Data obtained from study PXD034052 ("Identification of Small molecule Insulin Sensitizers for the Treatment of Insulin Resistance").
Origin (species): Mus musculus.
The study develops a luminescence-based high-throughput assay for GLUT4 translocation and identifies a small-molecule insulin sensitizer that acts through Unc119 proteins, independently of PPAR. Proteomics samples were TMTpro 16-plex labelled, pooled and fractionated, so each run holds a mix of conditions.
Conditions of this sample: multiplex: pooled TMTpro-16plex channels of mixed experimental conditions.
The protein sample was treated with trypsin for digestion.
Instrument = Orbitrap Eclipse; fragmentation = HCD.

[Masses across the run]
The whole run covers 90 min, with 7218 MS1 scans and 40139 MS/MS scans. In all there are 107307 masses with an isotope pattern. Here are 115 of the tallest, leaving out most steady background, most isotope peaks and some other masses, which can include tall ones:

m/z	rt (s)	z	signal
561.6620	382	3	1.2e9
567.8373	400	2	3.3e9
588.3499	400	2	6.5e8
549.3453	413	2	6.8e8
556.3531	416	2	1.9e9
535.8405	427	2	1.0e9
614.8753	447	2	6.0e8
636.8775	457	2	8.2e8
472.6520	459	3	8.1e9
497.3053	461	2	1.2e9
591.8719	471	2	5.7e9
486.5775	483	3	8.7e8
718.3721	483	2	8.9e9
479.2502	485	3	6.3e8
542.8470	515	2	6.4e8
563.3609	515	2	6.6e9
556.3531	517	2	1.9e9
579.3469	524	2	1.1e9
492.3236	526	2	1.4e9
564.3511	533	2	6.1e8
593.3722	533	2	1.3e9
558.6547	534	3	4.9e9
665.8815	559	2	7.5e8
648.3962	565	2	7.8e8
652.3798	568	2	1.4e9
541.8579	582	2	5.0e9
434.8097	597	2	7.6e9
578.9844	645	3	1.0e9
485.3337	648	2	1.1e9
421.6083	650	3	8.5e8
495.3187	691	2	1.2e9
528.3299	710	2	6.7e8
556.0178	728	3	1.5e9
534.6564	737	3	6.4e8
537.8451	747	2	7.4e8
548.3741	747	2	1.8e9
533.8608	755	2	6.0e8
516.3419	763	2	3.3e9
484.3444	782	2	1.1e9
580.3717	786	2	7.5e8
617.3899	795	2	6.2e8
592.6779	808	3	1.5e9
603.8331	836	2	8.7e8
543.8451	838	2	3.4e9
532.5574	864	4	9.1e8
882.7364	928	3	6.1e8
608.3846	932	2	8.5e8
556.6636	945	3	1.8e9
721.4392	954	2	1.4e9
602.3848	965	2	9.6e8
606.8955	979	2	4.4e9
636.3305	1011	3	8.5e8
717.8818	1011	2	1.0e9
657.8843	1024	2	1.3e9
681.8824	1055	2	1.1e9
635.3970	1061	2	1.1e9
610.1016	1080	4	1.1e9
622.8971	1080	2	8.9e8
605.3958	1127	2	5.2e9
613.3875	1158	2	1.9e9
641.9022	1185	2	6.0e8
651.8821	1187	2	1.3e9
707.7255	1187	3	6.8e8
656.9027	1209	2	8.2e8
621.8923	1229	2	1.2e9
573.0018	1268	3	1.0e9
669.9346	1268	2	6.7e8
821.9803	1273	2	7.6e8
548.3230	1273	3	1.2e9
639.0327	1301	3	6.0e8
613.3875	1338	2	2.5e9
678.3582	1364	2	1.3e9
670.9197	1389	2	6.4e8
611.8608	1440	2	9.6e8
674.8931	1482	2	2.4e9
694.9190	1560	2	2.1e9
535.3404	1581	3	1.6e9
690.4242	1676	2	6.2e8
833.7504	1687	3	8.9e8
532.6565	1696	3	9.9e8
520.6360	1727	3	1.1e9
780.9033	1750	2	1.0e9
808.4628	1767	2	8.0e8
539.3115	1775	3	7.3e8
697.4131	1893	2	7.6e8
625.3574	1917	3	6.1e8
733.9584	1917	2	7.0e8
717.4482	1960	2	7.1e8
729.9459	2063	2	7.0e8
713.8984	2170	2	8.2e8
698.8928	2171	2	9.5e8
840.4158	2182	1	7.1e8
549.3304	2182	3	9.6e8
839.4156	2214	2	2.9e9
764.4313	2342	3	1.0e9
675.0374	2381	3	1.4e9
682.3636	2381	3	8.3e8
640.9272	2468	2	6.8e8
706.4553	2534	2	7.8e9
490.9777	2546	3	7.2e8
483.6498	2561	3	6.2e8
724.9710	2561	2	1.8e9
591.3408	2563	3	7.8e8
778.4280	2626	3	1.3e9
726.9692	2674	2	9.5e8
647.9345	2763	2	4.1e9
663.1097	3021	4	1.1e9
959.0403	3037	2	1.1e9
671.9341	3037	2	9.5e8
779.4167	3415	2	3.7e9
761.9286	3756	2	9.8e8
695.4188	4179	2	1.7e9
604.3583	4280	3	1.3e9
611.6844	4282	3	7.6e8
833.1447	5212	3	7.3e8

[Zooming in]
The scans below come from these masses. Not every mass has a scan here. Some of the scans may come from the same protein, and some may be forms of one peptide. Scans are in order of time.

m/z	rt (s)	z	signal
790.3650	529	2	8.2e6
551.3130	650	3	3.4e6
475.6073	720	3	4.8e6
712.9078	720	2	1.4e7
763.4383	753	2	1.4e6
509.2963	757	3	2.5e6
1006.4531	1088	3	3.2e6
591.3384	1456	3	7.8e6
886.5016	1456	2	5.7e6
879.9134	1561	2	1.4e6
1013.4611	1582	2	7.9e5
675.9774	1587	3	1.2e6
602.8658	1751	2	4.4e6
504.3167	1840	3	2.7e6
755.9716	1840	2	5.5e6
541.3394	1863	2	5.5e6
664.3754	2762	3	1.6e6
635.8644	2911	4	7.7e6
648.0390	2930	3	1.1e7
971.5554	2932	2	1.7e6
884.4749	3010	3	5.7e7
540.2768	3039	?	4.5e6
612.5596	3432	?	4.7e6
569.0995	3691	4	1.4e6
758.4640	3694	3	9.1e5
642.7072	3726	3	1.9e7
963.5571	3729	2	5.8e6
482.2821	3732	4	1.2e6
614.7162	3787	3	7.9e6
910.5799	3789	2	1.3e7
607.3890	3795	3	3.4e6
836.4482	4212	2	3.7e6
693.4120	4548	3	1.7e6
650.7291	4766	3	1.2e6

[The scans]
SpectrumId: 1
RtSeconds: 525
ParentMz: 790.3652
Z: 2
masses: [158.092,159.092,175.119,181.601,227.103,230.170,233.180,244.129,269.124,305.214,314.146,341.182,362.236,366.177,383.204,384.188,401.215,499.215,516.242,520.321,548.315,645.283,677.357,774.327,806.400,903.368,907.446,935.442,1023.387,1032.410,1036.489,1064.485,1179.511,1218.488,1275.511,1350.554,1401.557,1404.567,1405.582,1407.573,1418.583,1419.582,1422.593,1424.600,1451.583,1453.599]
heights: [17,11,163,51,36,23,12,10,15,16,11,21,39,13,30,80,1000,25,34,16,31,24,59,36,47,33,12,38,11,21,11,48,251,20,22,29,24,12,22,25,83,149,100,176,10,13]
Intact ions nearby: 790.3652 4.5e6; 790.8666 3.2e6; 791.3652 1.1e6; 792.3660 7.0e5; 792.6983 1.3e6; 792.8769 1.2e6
Leading candidate: [+304.2071]-GWEEEEDPER - 0.99
Source protein: U4/U6.U5 tri-snRNP-associated protein 1 (Sart1, Q9Z315)
Assigned peaks:
175.119  y1
401.215  y3
516.242  y4
645.283  y5
774.327  y6
903.368  y7
1032.410  y8
1218.488  y9
362.236  b1
548.315  b2
677.357  b3
806.400  b4
935.442  b5
1064.485  b6
1179.511  b7
158.092  y1-NH3
383.204  y3-H2O
384.188  y3-NH3
499.215  y4-NH3
520.321  a2
907.446  a5
1036.489  a6
227.103  internal-PE
159.092  imm W
305.214  whole tag

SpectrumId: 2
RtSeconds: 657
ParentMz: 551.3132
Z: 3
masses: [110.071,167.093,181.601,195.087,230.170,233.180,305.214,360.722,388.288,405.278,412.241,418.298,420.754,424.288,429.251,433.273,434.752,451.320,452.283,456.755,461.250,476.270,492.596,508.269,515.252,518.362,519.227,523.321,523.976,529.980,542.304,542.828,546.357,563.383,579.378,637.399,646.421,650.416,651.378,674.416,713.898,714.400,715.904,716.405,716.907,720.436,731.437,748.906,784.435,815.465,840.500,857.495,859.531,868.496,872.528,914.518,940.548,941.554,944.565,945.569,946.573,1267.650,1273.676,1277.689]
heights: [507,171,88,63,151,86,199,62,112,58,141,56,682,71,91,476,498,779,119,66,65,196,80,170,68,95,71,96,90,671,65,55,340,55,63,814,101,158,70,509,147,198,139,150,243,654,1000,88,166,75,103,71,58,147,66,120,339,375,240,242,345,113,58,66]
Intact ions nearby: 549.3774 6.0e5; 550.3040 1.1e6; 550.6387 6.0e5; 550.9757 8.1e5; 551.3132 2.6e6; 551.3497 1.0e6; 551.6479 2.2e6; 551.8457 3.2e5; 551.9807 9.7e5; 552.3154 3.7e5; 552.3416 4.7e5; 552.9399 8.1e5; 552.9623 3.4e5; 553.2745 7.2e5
Leading candidate: [+304.2071]-QLQGHM[+15.9949]WK[+304.2071] - 0.99
Source protein: Enolase-phosphatase E1 (Enoph1, Q8BGB7)
Assigned peaks:
451.320  y1
637.399  y2
784.435  y3
461.250  y4^2
433.273  b1
546.357  b2
674.416  b3
731.437  b4
868.496  b5
434.752  b5^2
508.269  b6^2
720.436  y3-CH4SO
857.495  y4-CH4SO
429.251  y4-CH4SO^2
914.518  y5-CH4SO
405.278  a1
518.362  a2
646.421  a3
840.500  a5
529.980  precursor-CH4SO^3
167.093  internal-GH-CO
195.087  internal-GH
110.071  imm H
305.214  whole tag

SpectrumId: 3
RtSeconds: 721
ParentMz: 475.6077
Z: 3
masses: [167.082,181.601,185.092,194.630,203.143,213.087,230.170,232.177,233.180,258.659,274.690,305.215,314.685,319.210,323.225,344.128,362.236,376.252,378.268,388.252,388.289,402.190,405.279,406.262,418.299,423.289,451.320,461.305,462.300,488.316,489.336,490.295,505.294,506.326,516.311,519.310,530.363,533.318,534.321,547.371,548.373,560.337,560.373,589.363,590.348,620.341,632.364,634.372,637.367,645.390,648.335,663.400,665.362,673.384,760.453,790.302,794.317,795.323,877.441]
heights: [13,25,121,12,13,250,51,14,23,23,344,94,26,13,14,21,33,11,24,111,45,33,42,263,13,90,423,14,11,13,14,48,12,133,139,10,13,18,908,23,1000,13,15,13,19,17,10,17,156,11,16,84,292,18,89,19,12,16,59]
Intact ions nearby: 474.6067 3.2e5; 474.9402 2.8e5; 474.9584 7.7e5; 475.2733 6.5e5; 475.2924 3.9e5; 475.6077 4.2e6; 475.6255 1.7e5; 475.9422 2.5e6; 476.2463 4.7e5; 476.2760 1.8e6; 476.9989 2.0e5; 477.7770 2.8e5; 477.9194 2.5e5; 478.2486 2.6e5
Leading candidate: [+304.2071]-TQMPDPK[+304.2071] - 0.99
Source protein: Zinc finger protein 706 (Znf706, Q9D115)
Assigned peaks:
451.320  y1
548.373  y2
274.690  y2^2
663.400  y3
760.453  y4
406.262  b1
534.321  b2
665.362  b3
877.441  b5
530.363  y2-H2O
645.390  y3-H2O
516.311  b2-H2O
648.335  b3-NH3
378.268  a1
506.326  a2
637.367  a3
185.092  internal-PD-CO
213.087  internal-PD
344.128  internal-MPD
305.215  whole tag

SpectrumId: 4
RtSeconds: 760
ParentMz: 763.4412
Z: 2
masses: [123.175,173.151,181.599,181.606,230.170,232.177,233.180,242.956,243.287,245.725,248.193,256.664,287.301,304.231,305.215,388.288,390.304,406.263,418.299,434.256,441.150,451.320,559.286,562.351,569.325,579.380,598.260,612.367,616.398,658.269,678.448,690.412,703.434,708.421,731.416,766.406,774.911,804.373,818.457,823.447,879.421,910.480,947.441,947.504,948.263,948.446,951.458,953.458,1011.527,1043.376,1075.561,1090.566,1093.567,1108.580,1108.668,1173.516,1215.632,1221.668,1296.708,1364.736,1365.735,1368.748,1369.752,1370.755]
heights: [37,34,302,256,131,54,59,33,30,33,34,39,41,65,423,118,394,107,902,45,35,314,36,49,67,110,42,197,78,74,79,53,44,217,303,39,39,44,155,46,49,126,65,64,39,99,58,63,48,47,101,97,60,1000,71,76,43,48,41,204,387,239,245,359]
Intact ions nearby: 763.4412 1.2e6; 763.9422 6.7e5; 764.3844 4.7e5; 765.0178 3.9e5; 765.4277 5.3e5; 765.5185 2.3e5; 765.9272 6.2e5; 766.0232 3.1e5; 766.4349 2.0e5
Leading candidate: [+304.2071]-LPTSDEQK[+304.2071] - 0.99
Source protein: Nuclear migration protein nudC (Nudc, O35685)
Assigned peaks:
451.320  y1
579.380  y2
708.421  y3
823.447  y4
910.480  y5
1011.527  y6
1108.580  y7
418.299  b1
616.398  b3
703.434  b4
818.457  b5
947.504  b6
1075.561  b7
562.351  y2-NH3
690.412  y3-H2O
1090.566  y7-H2O
390.304  a1
658.269  internal-PTSDEQ
305.215  whole tag

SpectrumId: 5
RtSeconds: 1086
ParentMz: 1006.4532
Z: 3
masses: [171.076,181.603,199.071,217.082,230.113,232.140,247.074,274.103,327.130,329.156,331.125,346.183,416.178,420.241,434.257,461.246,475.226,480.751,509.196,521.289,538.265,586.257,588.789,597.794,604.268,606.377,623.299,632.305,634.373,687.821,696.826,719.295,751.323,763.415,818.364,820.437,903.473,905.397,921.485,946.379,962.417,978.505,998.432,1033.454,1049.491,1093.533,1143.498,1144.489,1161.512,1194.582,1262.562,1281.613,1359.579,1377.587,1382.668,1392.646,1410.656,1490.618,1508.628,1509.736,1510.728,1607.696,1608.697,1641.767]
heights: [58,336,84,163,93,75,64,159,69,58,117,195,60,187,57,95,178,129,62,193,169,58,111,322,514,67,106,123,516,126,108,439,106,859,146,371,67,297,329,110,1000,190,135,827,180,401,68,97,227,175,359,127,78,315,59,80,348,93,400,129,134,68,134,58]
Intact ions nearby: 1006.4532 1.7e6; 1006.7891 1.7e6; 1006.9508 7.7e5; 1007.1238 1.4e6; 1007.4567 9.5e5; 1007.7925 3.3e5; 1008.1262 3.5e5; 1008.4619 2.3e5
Leading candidate: [+304.2071]-DTLEGTGDTSEVMDTQAGSVDEENGR - 0.99
Source protein: Set1/Ash2 histone methyltransferase complex subunit ASH2 (Ash2l, Q91X20)
Assigned peaks:
232.140  y2
346.183  y3
475.226  y4
604.268  y5
719.295  y6
818.364  y7
905.397  y8
962.417  y9
1033.454  y10
1161.512  y11
1262.562  y12
1377.587  y13
1508.628  y14
1607.696  y15
420.241  b1
521.289  b2
634.373  b3
763.415  b4
820.437  b5
921.485  b6
978.505  b7
1093.533  b8
1194.582  b9
1281.613  b10
1410.656  b11
1509.736  b12
329.156  y3-NH3
586.257  y5-H2O
1143.498  y11-H2O
1144.489  y11-NH3
1359.579  y13-H2O
1490.618  y14-H2O
903.473  b6-H2O
1392.646  b11-H2O
606.377  a3
1382.668  a11
199.071  internal-DT-H2O
217.082  internal-DT
230.113  internal-TQ
247.074  internal-MD
274.103  internal-TGD
331.125  internal-GTGD
416.178  internal-DTQA
1510.728  b12 iso1

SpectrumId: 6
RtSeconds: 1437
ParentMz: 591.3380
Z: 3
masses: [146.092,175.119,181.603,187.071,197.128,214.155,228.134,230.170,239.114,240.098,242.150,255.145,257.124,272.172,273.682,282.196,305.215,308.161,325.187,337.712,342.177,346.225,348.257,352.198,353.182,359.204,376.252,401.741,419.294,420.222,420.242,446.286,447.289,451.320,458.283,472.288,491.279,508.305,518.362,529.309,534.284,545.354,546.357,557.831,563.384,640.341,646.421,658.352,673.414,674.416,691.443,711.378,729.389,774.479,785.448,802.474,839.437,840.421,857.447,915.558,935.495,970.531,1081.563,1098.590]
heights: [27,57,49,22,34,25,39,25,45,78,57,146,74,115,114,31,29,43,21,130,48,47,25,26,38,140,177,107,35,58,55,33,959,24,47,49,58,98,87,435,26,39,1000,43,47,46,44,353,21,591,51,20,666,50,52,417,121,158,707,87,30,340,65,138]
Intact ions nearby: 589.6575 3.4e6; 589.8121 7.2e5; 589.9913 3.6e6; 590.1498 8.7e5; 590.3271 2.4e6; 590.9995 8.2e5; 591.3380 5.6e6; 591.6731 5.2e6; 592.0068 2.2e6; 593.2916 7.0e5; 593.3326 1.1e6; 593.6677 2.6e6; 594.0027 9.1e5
Leading candidate: [+304.2071]-AAVQQLQAEGLSPR - 0.99
Source protein: Carbonyl reductase [NADPH] 3 (Cbr3, Q8K354)
Assigned peaks:
175.119  y1
272.172  y2
359.204  y3
472.288  y4
529.309  y5
658.352  y6
729.389  y7
857.447  y8
970.531  y9
1098.590  y10
376.252  b1
447.289  b2
546.357  b3
674.416  b4
802.474  b5
915.558  b6
255.145  y2-NH3
342.177  y3-NH3
228.134  y4-NH3^2
640.341  y6-H2O
711.378  y7-H2O
839.437  y8-H2O
840.421  y8-NH3
420.222  y8-H2O^2
1081.563  y10-NH3
785.448  b5-NH3
348.257  a1
419.294  a2
518.362  a3
646.421  a4
774.479  a5
187.071  internal-EG
214.155  internal-QL-CO
242.150  internal-QL
257.124  internal-QQ
305.215  whole tag

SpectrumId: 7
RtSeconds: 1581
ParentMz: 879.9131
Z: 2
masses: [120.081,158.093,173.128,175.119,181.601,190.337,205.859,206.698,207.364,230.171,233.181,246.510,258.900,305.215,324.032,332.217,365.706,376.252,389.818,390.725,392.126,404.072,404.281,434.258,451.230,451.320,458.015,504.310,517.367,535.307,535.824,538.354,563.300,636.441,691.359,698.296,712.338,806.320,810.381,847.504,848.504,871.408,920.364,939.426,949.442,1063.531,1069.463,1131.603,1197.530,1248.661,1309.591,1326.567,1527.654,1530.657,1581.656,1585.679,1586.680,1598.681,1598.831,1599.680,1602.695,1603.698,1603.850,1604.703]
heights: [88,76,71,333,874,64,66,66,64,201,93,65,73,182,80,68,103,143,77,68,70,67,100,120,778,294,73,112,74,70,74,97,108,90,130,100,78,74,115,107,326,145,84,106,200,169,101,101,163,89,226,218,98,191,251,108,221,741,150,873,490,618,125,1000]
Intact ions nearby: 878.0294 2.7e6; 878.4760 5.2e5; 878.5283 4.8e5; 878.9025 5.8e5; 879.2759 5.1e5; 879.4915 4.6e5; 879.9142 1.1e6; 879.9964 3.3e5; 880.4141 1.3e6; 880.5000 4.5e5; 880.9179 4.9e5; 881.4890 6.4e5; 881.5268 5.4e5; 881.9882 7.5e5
Leading candidate: [+304.2071]-EEQEELMDFER - 0.99
Source protein: U4/U6.U5 tri-snRNP-associated protein 1 (Sart1, Q9Z315)
Assigned peaks:
175.119  y1
451.230  y3
810.381  y6
939.426  y7
434.258  b1
563.300  b2
691.359  b3
949.442  b5
158.093  y1-NH3
535.307  a2
871.408  precursor-NH3^2
120.081  imm F
305.215  whole tag

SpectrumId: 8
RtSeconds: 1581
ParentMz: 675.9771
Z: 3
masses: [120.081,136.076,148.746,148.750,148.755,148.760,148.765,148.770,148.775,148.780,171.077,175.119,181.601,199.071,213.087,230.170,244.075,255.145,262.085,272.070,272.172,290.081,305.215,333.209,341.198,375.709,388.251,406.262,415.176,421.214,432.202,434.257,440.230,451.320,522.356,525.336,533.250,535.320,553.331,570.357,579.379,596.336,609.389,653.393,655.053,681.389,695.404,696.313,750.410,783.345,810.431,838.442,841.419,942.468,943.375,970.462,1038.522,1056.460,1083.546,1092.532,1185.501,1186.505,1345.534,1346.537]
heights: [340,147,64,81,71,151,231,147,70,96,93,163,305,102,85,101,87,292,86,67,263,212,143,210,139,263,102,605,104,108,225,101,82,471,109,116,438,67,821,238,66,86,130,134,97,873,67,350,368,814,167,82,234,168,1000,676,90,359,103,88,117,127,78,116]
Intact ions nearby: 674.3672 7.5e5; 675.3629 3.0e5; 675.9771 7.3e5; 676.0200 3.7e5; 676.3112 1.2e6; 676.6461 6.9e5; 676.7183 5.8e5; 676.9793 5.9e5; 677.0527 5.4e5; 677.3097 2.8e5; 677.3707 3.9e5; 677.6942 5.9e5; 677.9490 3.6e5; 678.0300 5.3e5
Leading candidate: [+304.2071]-TFQC[+57.0215]ELC[+57.0215]SYTC[+57.0215]PR - 0.99
Source protein: Transcriptional repressor CTCF (Ctcf, Q61164)
Assigned peaks:
175.119  y1
272.172  y2
432.202  y3
533.250  y4
696.313  y5
783.345  y6
943.375  y7
1056.460  y8
1185.501  y9
1345.534  y10
406.262  b1
553.331  b2
681.389  b3
841.419  b4
970.462  b5
1083.546  b6
255.145  y2-NH3
415.176  y3-NH3
535.320  b2-H2O
525.336  a2
653.393  a3
942.468  a5
244.075  internal-TC[+57.0215]-H2O
262.085  internal-TC[+57.0215]
272.070  internal-C[+57.0215]E-H2O
290.081  internal-C[+57.0215]E
120.081  imm F
136.076  imm Y
305.215  whole tag
1186.505  y9 iso1
1346.537  y10 iso1

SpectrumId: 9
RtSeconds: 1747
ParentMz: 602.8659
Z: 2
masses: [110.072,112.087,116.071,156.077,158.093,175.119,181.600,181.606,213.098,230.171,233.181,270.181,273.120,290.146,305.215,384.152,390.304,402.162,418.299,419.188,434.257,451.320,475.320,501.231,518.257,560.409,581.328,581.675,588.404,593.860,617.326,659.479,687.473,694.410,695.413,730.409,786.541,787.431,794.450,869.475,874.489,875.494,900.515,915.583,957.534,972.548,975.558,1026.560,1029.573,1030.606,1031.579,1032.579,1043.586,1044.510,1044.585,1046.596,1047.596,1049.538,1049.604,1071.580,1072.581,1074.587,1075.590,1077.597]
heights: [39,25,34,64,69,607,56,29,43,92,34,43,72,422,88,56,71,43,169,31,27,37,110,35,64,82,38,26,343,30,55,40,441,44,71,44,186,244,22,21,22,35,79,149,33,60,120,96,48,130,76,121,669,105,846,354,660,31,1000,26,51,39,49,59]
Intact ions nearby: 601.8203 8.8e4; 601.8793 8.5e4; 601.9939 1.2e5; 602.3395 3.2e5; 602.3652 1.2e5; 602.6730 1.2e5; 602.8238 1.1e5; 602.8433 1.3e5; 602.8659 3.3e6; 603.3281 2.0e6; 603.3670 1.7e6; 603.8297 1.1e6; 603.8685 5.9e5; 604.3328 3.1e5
Leading candidate: [+304.2071]-LGLVVEDR - 0.99
Source protein: Eukaryotic translation initiation factor 3 subunit H (Eif3h, Q91WK2)
Assigned peaks:
175.119  y1
290.146  y2
419.188  y3
518.257  y4
617.326  y5
730.409  y6
787.431  y7
418.299  b1
475.320  b2
588.404  b3
687.473  b4
786.541  b5
915.583  b6
1030.606  b7
158.093  y1-NH3
273.120  y2-NH3
402.162  y3-NH3
501.231  y4-NH3
390.304  a1
560.409  a3
659.479  a4
593.860  precursor-H2O^2
270.181  internal-GLV
112.087  imm R-NH3
305.215  whole tag

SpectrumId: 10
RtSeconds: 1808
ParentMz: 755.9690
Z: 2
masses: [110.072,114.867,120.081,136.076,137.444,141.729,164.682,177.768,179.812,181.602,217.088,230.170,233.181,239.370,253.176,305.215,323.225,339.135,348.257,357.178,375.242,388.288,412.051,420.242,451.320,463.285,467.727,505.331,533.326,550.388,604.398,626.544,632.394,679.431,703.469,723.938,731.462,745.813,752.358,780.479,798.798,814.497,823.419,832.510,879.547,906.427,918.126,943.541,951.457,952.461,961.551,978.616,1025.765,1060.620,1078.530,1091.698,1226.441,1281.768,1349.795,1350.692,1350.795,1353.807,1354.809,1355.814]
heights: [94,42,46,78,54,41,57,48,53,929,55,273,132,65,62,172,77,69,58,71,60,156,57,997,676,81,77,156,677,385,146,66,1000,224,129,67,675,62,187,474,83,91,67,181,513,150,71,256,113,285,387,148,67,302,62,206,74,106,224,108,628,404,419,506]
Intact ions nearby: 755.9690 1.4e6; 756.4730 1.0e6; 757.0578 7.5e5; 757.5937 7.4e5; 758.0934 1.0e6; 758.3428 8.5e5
Leading candidate: [+304.2071]-DIVVTEVK[+304.2071] - 0.99
Source protein: Molybdenum cofactor biosynthesis protein 1 (Mocs1, Q5RKZ7)
Assigned peaks:
451.320  y1
550.388  y2
679.431  y3
780.479  y4
879.547  y5
978.616  y6
1091.698  y7
420.242  b1
533.326  b2
632.394  b3
731.462  b4
832.510  b5
961.551  b6
1060.620  b7
814.497  b5-H2O
943.541  b6-H2O
505.331  a2
604.398  a3
703.469  a4
305.215  whole tag

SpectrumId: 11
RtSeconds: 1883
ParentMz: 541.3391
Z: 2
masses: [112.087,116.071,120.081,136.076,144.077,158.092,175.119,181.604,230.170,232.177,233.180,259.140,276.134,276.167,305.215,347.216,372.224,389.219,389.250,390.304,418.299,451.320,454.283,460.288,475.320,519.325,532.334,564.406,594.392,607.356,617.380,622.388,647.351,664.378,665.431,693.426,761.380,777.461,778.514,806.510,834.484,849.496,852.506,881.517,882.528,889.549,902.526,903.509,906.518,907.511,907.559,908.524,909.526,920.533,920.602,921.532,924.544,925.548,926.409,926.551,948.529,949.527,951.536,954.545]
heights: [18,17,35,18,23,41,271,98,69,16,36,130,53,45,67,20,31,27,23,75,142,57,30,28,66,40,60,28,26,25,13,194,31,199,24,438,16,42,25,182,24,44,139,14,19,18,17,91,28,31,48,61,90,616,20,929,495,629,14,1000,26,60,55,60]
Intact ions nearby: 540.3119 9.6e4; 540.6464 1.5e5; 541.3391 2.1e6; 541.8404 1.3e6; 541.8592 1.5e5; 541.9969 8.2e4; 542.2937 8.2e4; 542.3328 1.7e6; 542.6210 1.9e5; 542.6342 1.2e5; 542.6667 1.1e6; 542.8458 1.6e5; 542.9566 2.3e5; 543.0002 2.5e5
Leading candidate: [+304.2071]-IGFAITR - 0.99
Source protein: Carbonyl reductase [NADPH] 3 (Cbr3, Q8K354) (or a close relative)
Assigned peaks:
175.119  y1
276.167  y2
389.250  y3
460.288  y4
607.356  y5
664.378  y6
418.299  b1
475.320  b2
622.388  b3
693.426  b4
806.510  b5
907.559  b6
158.092  y1-NH3
259.140  y2-NH3
372.224  y3-NH3
647.351  y6-NH3
889.549  b6-H2O
390.304  a1
594.392  a3
665.431  a4
778.514  a5
532.334  precursor-H2O^2
276.134  internal-GFA
389.219  internal-GFAI
112.087  imm R-NH3
120.081  imm F
305.215  whole tag

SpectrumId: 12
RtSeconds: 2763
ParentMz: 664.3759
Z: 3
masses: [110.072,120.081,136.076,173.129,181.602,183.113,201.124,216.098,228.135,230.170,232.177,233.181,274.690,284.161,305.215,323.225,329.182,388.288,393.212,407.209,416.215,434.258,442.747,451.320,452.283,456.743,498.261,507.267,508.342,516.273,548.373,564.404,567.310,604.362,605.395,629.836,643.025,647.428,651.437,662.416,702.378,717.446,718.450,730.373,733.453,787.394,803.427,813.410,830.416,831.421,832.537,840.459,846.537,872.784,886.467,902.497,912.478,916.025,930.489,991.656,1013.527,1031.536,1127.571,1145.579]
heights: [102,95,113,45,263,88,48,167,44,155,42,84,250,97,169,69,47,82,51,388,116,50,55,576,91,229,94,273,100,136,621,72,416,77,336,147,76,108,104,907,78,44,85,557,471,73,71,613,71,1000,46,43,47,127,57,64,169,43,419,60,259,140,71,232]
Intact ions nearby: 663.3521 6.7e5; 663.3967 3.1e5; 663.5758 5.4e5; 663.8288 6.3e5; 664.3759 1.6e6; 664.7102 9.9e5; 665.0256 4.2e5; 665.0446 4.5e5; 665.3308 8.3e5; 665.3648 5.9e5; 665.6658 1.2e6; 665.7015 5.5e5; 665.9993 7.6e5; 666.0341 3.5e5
Leading candidate: [+304.2071]-FDYTVTNLAGGPK[+304.2071] - 0.99
Source protein: Lysophosphatidic acid phosphatase type 6 (Acp6, Q8BP40)
Assigned peaks:
451.320  y1
548.373  y2
274.690  y2^2
605.395  y3
662.416  y4
733.453  y5
846.537  y6
452.283  b1
567.310  b2
730.373  b3
831.421  b4
930.489  b5
1031.536  b6
1145.579  b7
813.410  b4-H2O
912.478  b5-H2O
1013.527  b6-H2O
1127.571  b7-H2O
702.378  a3
803.427  a4
902.497  a5
173.129  internal-TV-CO
183.113  internal-TV-H2O
201.124  internal-TV
216.098  internal-TN
228.135  internal-NL
329.182  internal-TNL
416.215  internal-TVTN
120.081  imm F
136.076  imm Y
305.215  whole tag

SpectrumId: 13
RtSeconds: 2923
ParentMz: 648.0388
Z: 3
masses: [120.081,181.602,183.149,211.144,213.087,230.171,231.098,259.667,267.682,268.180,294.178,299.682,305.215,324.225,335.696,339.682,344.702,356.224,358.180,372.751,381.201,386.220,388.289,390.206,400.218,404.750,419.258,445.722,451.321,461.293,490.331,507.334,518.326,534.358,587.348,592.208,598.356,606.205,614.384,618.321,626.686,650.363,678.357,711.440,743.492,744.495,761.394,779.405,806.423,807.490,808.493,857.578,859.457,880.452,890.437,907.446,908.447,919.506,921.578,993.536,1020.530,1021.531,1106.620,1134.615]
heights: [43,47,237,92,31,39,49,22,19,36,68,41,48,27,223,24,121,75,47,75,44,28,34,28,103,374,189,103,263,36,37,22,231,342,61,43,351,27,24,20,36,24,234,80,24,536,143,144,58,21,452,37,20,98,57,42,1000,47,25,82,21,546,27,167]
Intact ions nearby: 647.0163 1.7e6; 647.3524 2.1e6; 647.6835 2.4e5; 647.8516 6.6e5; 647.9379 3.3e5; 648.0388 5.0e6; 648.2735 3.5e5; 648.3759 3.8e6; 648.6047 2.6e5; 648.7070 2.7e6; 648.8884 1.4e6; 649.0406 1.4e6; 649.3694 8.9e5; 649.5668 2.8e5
Leading candidate: [+304.2071]-NVC[+57.0215]TELLPIM[+15.9949]K[+304.2071] - 0.99
Source protein: Carbonyl reductase [NADPH] 3 (Cbr3, Q8K354)
Assigned peaks:
451.321  y1
598.356  y2
299.682  y2^2
711.440  y3
356.224  y3^2
808.493  y4
404.750  y4^2
921.578  y5
461.293  y5^2
419.258  b1
518.326  b2
678.357  b3
779.405  b4
908.447  b5
1021.531  b6
1134.615  b7
534.358  y2-CH4SO
267.682  y2-CH4SO^2
324.225  y3-CH4SO^2
744.495  y4-CH4SO
372.751  y4-CH4SO^2
857.578  y5-CH4SO
761.394  b4-H2O
890.437  b5-H2O
490.331  a2
650.363  a3
880.452  a5
993.536  a6
1106.620  a7
183.149  internal-LP-CO
211.144  internal-LP
213.087  internal-TE-H2O
231.098  internal-TE
358.180  internal-PIM[+15.9949]
305.215  whole tag

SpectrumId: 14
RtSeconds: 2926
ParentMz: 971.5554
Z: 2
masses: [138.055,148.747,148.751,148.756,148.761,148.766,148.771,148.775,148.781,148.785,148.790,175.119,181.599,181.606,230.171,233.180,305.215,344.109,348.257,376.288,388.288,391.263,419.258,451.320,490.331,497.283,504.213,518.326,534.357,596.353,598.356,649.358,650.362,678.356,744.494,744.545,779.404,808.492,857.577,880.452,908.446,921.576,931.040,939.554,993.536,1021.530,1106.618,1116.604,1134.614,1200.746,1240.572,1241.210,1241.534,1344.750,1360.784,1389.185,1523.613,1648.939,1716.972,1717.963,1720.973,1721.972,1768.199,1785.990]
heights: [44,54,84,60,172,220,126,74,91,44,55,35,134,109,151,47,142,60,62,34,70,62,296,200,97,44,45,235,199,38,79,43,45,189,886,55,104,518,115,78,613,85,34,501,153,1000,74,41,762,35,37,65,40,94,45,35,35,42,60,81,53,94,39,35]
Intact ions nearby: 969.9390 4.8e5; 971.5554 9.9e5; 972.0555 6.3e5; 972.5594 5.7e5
Same neutral mass as scan 13, at another charge and at about the same time. Shared peaks include that scan's b4, b5, b6, b7, y1, y2, y4 and y5.
Leading candidate: [+304.2071]-NVC[+57.0215]TELLPIM[+15.9949]K[+304.2071] - 0.99
Source protein: Carbonyl reductase [NADPH] 3 (Cbr3, Q8K354)
Assigned peaks:
451.320  y1
598.356  y2
808.492  y4
921.576  y5
419.258  b1
518.326  b2
678.356  b3
779.404  b4
908.446  b5
1021.530  b6
1134.614  b7
1344.750  b9
534.357  y2-CH4SO
744.494  y4-CH4SO
857.577  y5-CH4SO
1200.746  y8-CH4SO
1360.784  y9-CH4SO
1116.604  b7-H2O
391.263  a1
490.331  a2
650.362  a3
880.452  a5
993.536  a6
1106.618  a7
939.554  precursor-CH4SO^2
504.213  internal-C[+57.0215]TEL
305.215  whole tag

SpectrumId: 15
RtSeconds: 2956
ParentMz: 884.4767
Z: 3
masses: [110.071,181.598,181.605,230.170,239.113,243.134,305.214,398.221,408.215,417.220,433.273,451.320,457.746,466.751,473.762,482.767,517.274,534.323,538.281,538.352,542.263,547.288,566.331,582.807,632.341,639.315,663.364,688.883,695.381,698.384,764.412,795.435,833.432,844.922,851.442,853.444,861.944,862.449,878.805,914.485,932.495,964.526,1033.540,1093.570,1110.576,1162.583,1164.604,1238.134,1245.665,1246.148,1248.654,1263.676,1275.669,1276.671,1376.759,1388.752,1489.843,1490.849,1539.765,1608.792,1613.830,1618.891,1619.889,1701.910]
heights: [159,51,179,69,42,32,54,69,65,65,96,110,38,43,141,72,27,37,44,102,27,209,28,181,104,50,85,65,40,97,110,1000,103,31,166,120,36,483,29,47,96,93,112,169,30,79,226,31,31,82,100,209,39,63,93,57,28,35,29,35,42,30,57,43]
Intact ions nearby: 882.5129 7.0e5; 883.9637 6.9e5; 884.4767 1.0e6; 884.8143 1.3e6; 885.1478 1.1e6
Leading candidate: [+304.2071]-QTETSLEAVLLETHPC[+57.0215]SK[+304.2071] - 0.99
Source protein: Proteasome assembly chaperone 1 (Psmg1, Q9JK23)
Assigned peaks:
451.320  y1
538.352  y2
698.384  y3
795.435  y4
398.221  y4^2
932.495  y5
466.751  y5^2
1033.540  y6
517.274  y6^2
1162.583  y7
1275.669  y8
1388.752  y9
433.273  b1
534.323  b2
663.364  b3
764.412  b4
851.442  b5
964.526  b6
1093.570  b7
1164.604  b8
1263.676  b9
1376.759  b10
1489.843  b11
1618.891  b12
914.485  y5-H2O
457.746  y5-H2O^2
833.432  b5-H2O
1245.665  b9-H2O
1701.910  b13-H2O
878.805  precursor-NH3^3
239.113  internal-TH
243.134  internal-LE
110.071  imm H
305.214  whole tag
1490.849  b11 iso1
1619.889  b12 iso1

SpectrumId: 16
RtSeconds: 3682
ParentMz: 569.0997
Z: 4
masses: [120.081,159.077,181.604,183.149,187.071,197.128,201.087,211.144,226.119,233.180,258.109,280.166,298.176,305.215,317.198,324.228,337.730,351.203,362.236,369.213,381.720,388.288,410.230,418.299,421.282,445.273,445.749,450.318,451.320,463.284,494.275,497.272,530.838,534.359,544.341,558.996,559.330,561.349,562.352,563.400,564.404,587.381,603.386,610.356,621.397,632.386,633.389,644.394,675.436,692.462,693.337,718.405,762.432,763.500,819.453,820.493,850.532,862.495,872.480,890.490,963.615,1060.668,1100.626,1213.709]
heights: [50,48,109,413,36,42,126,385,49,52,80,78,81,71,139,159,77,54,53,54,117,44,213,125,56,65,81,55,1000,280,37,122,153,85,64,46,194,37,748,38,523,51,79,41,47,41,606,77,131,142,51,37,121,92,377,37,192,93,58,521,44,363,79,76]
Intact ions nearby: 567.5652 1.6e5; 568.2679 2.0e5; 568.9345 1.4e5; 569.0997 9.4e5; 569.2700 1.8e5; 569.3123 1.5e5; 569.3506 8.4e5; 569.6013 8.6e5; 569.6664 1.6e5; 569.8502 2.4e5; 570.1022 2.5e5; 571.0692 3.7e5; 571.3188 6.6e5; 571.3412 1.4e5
Leading candidate: [+304.2071]-GTVAEGAPIIPISAQLK[+304.2071] - 0.99
Source protein: Eukaryotic translation initiation factor 2 subunit 3, X-linked (Eif2s3x, Q9Z0N1) (or a close relative)
Assigned peaks:
451.320  y1
564.404  y2
692.462  y3
763.500  y4
850.532  y5
963.615  y6
1060.668  y7
530.838  y7^2
587.381  y8^2
362.236  b1
463.284  b2
562.352  b3
633.389  b4
762.432  b5
819.453  b6
890.490  b7
1100.626  b9
1213.709  b10
675.436  y3-NH3
445.273  b2-H2O
544.341  b3-H2O
872.480  b7-H2O
534.359  a3
862.495  a7
159.077  internal-SA
183.149  internal-PI-CO
187.071  internal-EG
201.087  internal-AE
211.144  internal-PI
226.119  internal-GAP
258.109  internal-AEG
280.166  internal-PIS-H2O
298.176  internal-PIS
324.228  internal-PII
369.213  internal-PISA
421.282  internal-PIIP
497.272  internal-PISAQ
610.356  internal-PISAQL
621.397  internal-PIIPIS
305.215  whole tag

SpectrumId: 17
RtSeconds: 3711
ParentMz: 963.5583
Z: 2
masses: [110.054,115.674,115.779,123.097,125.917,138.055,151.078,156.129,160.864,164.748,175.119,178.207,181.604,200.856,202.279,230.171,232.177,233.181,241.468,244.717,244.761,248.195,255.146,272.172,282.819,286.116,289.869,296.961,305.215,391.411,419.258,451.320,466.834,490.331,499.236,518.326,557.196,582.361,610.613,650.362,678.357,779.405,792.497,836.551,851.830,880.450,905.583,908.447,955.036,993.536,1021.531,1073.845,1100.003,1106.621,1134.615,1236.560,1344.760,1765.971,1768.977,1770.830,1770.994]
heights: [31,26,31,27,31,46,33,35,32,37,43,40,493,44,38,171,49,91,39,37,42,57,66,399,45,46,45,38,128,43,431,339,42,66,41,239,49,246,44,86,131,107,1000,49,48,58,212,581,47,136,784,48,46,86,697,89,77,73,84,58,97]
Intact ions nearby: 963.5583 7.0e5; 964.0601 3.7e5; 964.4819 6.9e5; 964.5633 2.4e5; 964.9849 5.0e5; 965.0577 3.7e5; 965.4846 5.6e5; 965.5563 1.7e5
Against scan 13, the neutral mass is about 15.99 Da lighter. Recurring here: that scan's b1, b2, b3, b4, b5, b6, b7 and y1. Moved by the same mass: scan 13's y2 to 582.361, y4 to 792.497, y5 to 905.583.
Leading candidate: [+304.2071]-NVC[+57.0215]TELLPIMK[+304.2071] - 0.99
Source protein: Carbonyl reductase [NADPH] 3 (Cbr3, Q8K354)
Assigned peaks:
451.320  y1
582.361  y2
792.497  y4
905.583  y5
419.258  b1
518.326  b2
678.357  b3
779.405  b4
908.447  b5
1021.531  b6
1134.615  b7
1344.760  b9
490.331  a2
650.362  a3
880.450  a5
993.536  a6
1106.621  a7
955.036  precursor-NH3^2
305.215  whole tag

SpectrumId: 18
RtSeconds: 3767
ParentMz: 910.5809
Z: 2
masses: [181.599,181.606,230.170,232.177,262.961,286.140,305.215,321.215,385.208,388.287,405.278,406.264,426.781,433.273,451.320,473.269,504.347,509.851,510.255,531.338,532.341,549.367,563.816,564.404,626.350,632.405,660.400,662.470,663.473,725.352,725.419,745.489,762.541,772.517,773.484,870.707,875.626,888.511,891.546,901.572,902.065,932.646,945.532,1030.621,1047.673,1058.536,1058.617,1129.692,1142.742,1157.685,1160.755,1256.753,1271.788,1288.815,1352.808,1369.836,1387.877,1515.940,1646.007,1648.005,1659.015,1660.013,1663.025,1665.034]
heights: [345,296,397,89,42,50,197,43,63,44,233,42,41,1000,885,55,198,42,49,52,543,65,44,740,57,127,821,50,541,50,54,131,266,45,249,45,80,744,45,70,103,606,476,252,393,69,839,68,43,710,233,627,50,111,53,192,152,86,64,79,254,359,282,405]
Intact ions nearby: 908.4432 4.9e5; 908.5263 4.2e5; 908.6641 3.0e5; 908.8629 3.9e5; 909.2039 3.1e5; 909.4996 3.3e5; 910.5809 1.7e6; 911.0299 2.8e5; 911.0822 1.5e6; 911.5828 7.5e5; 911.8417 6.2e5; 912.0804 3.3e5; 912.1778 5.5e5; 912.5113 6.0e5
Leading candidate: [+304.2071]-QVQIDGLVVLK[+304.2071] - 0.99
Source protein: Eukaryotic translation initiation factor 3 subunit H (Eif3h, Q91WK2)
Assigned peaks:
451.320  y1
564.404  y2
663.473  y3
762.541  y4
875.626  y5
932.646  y6
1047.673  y7
1160.755  y8
1288.815  y9
1387.877  y10
433.273  b1
532.341  b2
660.400  b3
773.484  b4
888.511  b5
945.532  b6
1058.617  b7
1157.685  b8
1256.753  b9
1369.836  b10
1142.742  y8-H2O
1271.788  y9-NH3
1352.808  b10-NH3
405.278  a1
504.347  a2
632.405  a3
745.489  a4
1030.621  a7
1129.692  a8
901.572  precursor-H2O^2
902.065  precursor-NH3^2
286.140  internal-IDG
385.208  internal-DGLV
305.215  whole tag

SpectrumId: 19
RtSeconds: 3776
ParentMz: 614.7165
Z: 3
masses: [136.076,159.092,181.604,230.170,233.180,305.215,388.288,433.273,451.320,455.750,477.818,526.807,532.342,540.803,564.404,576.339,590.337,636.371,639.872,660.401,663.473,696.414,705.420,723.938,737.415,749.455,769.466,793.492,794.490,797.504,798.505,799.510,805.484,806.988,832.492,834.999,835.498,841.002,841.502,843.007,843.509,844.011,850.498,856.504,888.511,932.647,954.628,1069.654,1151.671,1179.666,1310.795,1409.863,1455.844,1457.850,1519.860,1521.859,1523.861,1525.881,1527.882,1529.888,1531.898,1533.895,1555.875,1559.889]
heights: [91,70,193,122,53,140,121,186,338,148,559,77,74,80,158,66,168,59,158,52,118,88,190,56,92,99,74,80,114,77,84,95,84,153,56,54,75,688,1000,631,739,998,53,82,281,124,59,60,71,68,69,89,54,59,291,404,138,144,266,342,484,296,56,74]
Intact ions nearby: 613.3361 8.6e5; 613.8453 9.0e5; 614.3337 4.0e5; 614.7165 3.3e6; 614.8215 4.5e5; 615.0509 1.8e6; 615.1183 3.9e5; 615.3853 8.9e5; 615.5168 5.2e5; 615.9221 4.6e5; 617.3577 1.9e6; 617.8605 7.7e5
Leading candidate: unassigned

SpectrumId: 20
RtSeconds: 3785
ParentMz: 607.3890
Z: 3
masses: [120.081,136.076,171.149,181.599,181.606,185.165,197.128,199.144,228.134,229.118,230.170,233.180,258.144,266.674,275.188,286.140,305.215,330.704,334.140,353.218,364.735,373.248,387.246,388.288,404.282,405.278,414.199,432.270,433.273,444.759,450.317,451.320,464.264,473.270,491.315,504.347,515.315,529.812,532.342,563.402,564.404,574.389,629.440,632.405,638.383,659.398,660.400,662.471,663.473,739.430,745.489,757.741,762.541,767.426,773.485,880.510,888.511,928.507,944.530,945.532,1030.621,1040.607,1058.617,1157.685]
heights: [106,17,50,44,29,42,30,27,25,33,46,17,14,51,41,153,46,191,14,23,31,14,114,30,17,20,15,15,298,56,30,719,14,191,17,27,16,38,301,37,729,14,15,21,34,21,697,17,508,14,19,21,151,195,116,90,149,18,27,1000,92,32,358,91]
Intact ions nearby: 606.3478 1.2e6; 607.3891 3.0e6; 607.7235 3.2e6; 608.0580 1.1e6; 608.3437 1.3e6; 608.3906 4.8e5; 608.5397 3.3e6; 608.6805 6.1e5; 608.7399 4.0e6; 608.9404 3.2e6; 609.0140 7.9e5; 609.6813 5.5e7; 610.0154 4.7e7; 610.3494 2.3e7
The same neutral mass as scan 18, in a different charge state and at about the same time. Recurring here: scan 18's b5, b6, b7, b8, y1, y2, y3 and y4.
Leading candidate: [+304.2071]-QVQIDGLVVLK[+304.2071] - 0.99
Source protein: Eukaryotic translation initiation factor 3 subunit H (Eif3h, Q91WK2)
Assigned peaks:
451.320  y1
564.404  y2
663.473  y3
762.541  y4
433.273  b1
532.342  b2
660.400  b3
773.485  b4
888.511  b5
945.532  b6
1058.617  b7
1157.685  b8
515.315  b2-NH3
928.507  b6-NH3
1040.607  b7-H2O
405.278  a1
504.347  a2
632.405  a3
745.489  a4
1030.621  a7
171.149  internal-VV-CO
199.144  internal-VV
228.134  internal-VQ
229.118  internal-ID
286.140  internal-IDG
414.199  internal-QIDG
305.215  whole tag

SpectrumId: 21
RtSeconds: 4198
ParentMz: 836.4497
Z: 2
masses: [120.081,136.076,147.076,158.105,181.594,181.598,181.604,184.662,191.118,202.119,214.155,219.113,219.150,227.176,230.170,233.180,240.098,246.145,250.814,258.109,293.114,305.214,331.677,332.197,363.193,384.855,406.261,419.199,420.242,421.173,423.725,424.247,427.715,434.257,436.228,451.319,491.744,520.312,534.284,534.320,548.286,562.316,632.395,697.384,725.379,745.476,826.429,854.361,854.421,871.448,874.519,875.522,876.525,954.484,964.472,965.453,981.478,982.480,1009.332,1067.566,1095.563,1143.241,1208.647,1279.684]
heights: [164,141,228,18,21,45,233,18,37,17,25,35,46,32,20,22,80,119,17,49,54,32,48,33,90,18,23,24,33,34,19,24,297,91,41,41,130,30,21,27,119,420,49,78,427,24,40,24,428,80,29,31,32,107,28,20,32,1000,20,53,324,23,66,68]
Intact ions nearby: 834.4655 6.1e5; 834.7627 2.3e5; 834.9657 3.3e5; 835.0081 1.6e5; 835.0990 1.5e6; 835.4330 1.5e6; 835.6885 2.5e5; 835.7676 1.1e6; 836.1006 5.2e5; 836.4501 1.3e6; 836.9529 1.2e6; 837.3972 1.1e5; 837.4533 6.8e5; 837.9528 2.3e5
Leading candidate: [+304.2071]-EQYEQILAFVQ - 0.99
Source protein: Eukaryotic translation initiation factor 2 subunit 3, X-linked (Eif2s3x, Q9Z0N1) (or a close relative)
Assigned peaks:
147.076  y1
246.145  y2
434.257  b1
562.316  b2
725.379  b3
854.421  b4
982.480  b5
1095.563  b6
1208.647  b7
1279.684  b8
964.472  b5-H2O
965.453  b5-NH3
406.261  a1
534.320  a2
697.384  a3
826.429  a4
954.484  a5
1067.566  a6
191.118  internal-AF-CO
219.113  internal-AF
227.176  internal-IL
240.098  internal-EQ-H2O
258.109  internal-EQ
293.114  internal-YE
332.197  internal-LAF
421.173  internal-QYE
120.081  imm F
136.076  imm Y
305.214  whole tag

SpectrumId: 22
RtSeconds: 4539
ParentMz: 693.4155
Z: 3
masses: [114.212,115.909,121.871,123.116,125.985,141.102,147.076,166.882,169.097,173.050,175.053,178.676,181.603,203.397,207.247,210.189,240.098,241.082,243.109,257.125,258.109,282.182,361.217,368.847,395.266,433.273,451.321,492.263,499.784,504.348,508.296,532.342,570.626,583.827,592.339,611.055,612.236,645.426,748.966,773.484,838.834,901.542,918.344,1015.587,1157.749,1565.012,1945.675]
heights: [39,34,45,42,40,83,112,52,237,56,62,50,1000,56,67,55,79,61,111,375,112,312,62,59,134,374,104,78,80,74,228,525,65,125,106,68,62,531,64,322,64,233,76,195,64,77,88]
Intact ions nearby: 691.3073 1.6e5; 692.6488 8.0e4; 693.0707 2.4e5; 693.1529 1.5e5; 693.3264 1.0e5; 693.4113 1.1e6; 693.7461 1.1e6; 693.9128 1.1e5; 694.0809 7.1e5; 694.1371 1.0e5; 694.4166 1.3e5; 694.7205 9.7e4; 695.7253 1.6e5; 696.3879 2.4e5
Leading candidate: [+304.2071]-QVIQQNPALLPALLQQ - 0.90
Source protein: UV excision repair protein RAD23 homolog A (Rad23a, P54726)
Assigned peaks:
147.076  y1
433.273  b1
532.342  b2
645.426  b3
773.484  b4
901.542  b5
1015.587  b6
257.125  y2-H2O
258.109  y2-NH3
504.348  a2
282.182  internal-PAL
395.266  internal-PALL

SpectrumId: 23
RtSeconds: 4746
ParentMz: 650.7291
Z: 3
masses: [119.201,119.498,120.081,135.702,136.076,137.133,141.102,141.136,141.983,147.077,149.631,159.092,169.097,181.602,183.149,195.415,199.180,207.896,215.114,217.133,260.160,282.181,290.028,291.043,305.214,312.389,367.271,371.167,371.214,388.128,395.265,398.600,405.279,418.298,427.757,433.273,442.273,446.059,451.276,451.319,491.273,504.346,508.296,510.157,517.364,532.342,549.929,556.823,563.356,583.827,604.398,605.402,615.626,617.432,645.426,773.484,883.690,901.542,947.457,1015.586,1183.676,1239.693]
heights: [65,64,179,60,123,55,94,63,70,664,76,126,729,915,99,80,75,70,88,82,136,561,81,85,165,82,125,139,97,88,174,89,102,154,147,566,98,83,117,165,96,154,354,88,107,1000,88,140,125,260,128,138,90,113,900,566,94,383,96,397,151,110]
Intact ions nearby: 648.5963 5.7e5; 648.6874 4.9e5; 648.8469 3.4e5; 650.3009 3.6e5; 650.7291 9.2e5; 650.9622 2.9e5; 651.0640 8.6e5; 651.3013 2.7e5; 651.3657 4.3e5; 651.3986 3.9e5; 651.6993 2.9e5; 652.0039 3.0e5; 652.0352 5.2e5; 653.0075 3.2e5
Relative to scan 22, the neutral mass is about 128.06 Da lighter. Recurring here: that scan's b1, b2, b3, b4, b5, b6 and y1.
Leading candidate: [+304.2071]-QVIQQNPALLPALLQ - 0.99
Source protein: UV excision repair protein RAD23 homolog A (Rad23a, P54726)
Assigned peaks:
147.077  y1
260.160  y2
433.273  b1
532.342  b2
645.426  b3
773.484  b4
901.542  b5
1015.586  b6
1183.676  b8
405.279  a1
504.346  a2
617.432  a3
141.102  internal-PA-CO
169.097  internal-PA
282.181  internal-PAL
371.167  internal-QQN
395.265  internal-PALL
563.356  internal-PALLPA
305.214  whole tag

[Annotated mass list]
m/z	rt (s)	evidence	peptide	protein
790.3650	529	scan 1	[+304.2071]-GWEEEEDPER	Sart1
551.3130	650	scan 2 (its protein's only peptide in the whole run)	[+304.2071]-QLQGHM[+15.9949]WK[+304.2071]	Enoph1 (rests on one peptide)
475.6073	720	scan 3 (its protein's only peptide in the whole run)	[+304.2071]-TQMPDPK[+304.2071]	Znf706 (rests on one peptide)
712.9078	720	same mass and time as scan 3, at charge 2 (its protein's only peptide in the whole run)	[+304.2071]-TQMPDPK[+304.2071]	Znf706 (rests on one peptide)
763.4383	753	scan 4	[+304.2071]-LPTSDEQK[+304.2071]	Nudc
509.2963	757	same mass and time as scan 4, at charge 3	[+304.2071]-LPTSDEQK[+304.2071]	Nudc
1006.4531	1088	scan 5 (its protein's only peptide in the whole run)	[+304.2071]-DTLEGTGDTSEVMDTQAGSVDEENGR	Ash2l (rests on one peptide)
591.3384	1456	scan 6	[+304.2071]-AAVQQLQAEGLSPR	Cbr3
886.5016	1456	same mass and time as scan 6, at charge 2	[+304.2071]-AAVQQLQAEGLSPR	Cbr3
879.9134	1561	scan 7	[+304.2071]-EEQEELMDFER	Sart1
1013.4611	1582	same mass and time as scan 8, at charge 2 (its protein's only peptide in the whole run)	[+304.2071]-TFQC[+57.0215]ELC[+57.0215]SYTC[+57.0215]PR	Ctcf (rests on one peptide)
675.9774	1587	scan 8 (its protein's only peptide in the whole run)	[+304.2071]-TFQC[+57.0215]ELC[+57.0215]SYTC[+57.0215]PR	Ctcf (rests on one peptide)
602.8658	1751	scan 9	[+304.2071]-LGLVVEDR	Eif3h
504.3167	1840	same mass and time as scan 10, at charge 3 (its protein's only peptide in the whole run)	[+304.2071]-DIVVTEVK[+304.2071]	Mocs1 (rests on one peptide)
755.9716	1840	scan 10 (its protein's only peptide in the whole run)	[+304.2071]-DIVVTEVK[+304.2071]	Mocs1 (rests on one peptide)
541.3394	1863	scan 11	[+304.2071]-IGFAITR	Cbr3 (or a close relative)
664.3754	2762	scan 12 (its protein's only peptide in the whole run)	[+304.2071]-FDYTVTNLAGGPK[+304.2071]	Acp6 (rests on one peptide)
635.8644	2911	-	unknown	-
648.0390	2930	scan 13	[+304.2071]-NVC[+57.0215]TELLPIM[+15.9949]K[+304.2071]	Cbr3
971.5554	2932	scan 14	[+304.2071]-NVC[+57.0215]TELLPIM[+15.9949]K[+304.2071]	Cbr3
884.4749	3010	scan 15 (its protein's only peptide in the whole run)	[+304.2071]-QTETSLEAVLLETHPC[+57.0215]SK[+304.2071]	Psmg1 (rests on one peptide)
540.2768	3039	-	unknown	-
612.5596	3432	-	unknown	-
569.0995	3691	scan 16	[+304.2071]-GTVAEGAPIIPISAQLK[+304.2071]	Eif2s3x (or a close relative)
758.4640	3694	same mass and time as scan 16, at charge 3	[+304.2071]-GTVAEGAPIIPISAQLK[+304.2071]	Eif2s3x (or a close relative)
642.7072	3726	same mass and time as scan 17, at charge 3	[+304.2071]-NVC[+57.0215]TELLPIMK[+304.2071]	Cbr3
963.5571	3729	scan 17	[+304.2071]-NVC[+57.0215]TELLPIMK[+304.2071]	Cbr3
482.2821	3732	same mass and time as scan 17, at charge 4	[+304.2071]-NVC[+57.0215]TELLPIMK[+304.2071]	Cbr3
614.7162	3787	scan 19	unknown	-
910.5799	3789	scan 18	[+304.2071]-QVQIDGLVVLK[+304.2071]	Eif3h
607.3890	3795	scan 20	[+304.2071]-QVQIDGLVVLK[+304.2071]	Eif3h
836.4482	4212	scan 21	[+304.2071]-EQYEQILAFVQ	Eif2s3x (or a close relative)
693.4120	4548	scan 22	[+304.2071]-QVIQQNPALLPALLQQ	Rad23a
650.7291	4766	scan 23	[+304.2071]-QVIQQNPALLPALLQ	Rad23a

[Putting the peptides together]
- Scans 1 and 7: 2 peptides of U4/U6.U5 tri-snRNP-associated protein 1 (Sart1, Q9Z315). These scans cover residues 544-553 and 582-592 of its 806 residues.
- Scans 6, 11, 13, 14 and 17: 3 peptides of Carbonyl reductase [NADPH] 3 (Cbr3, Q8K354). These scans cover residues 17-23, 45-58 and 120-130 of its 277 residues. 1 of the peptides could also come from a close relative.
- Scans 9, 18 and 20: 2 peptides of Eukaryotic translation initiation factor 3 subunit H (Eif3h, Q91WK2). These scans cover residues 38-48 and 68-75 of its 352 residues.
- Scans 16 and 21: 2 peptides of Eukaryotic translation initiation factor 2 subunit 3, X-linked (Eif2s3x, Q9Z0N1). These scans cover residues 202-229 of its 472 residues. Each could also come from a close relative.
- Scans 22 and 23: 2 peptides of UV excision repair protein RAD23 homolog A (Rad23a, P54726). These scans cover residues 246-261 of its 363 residues.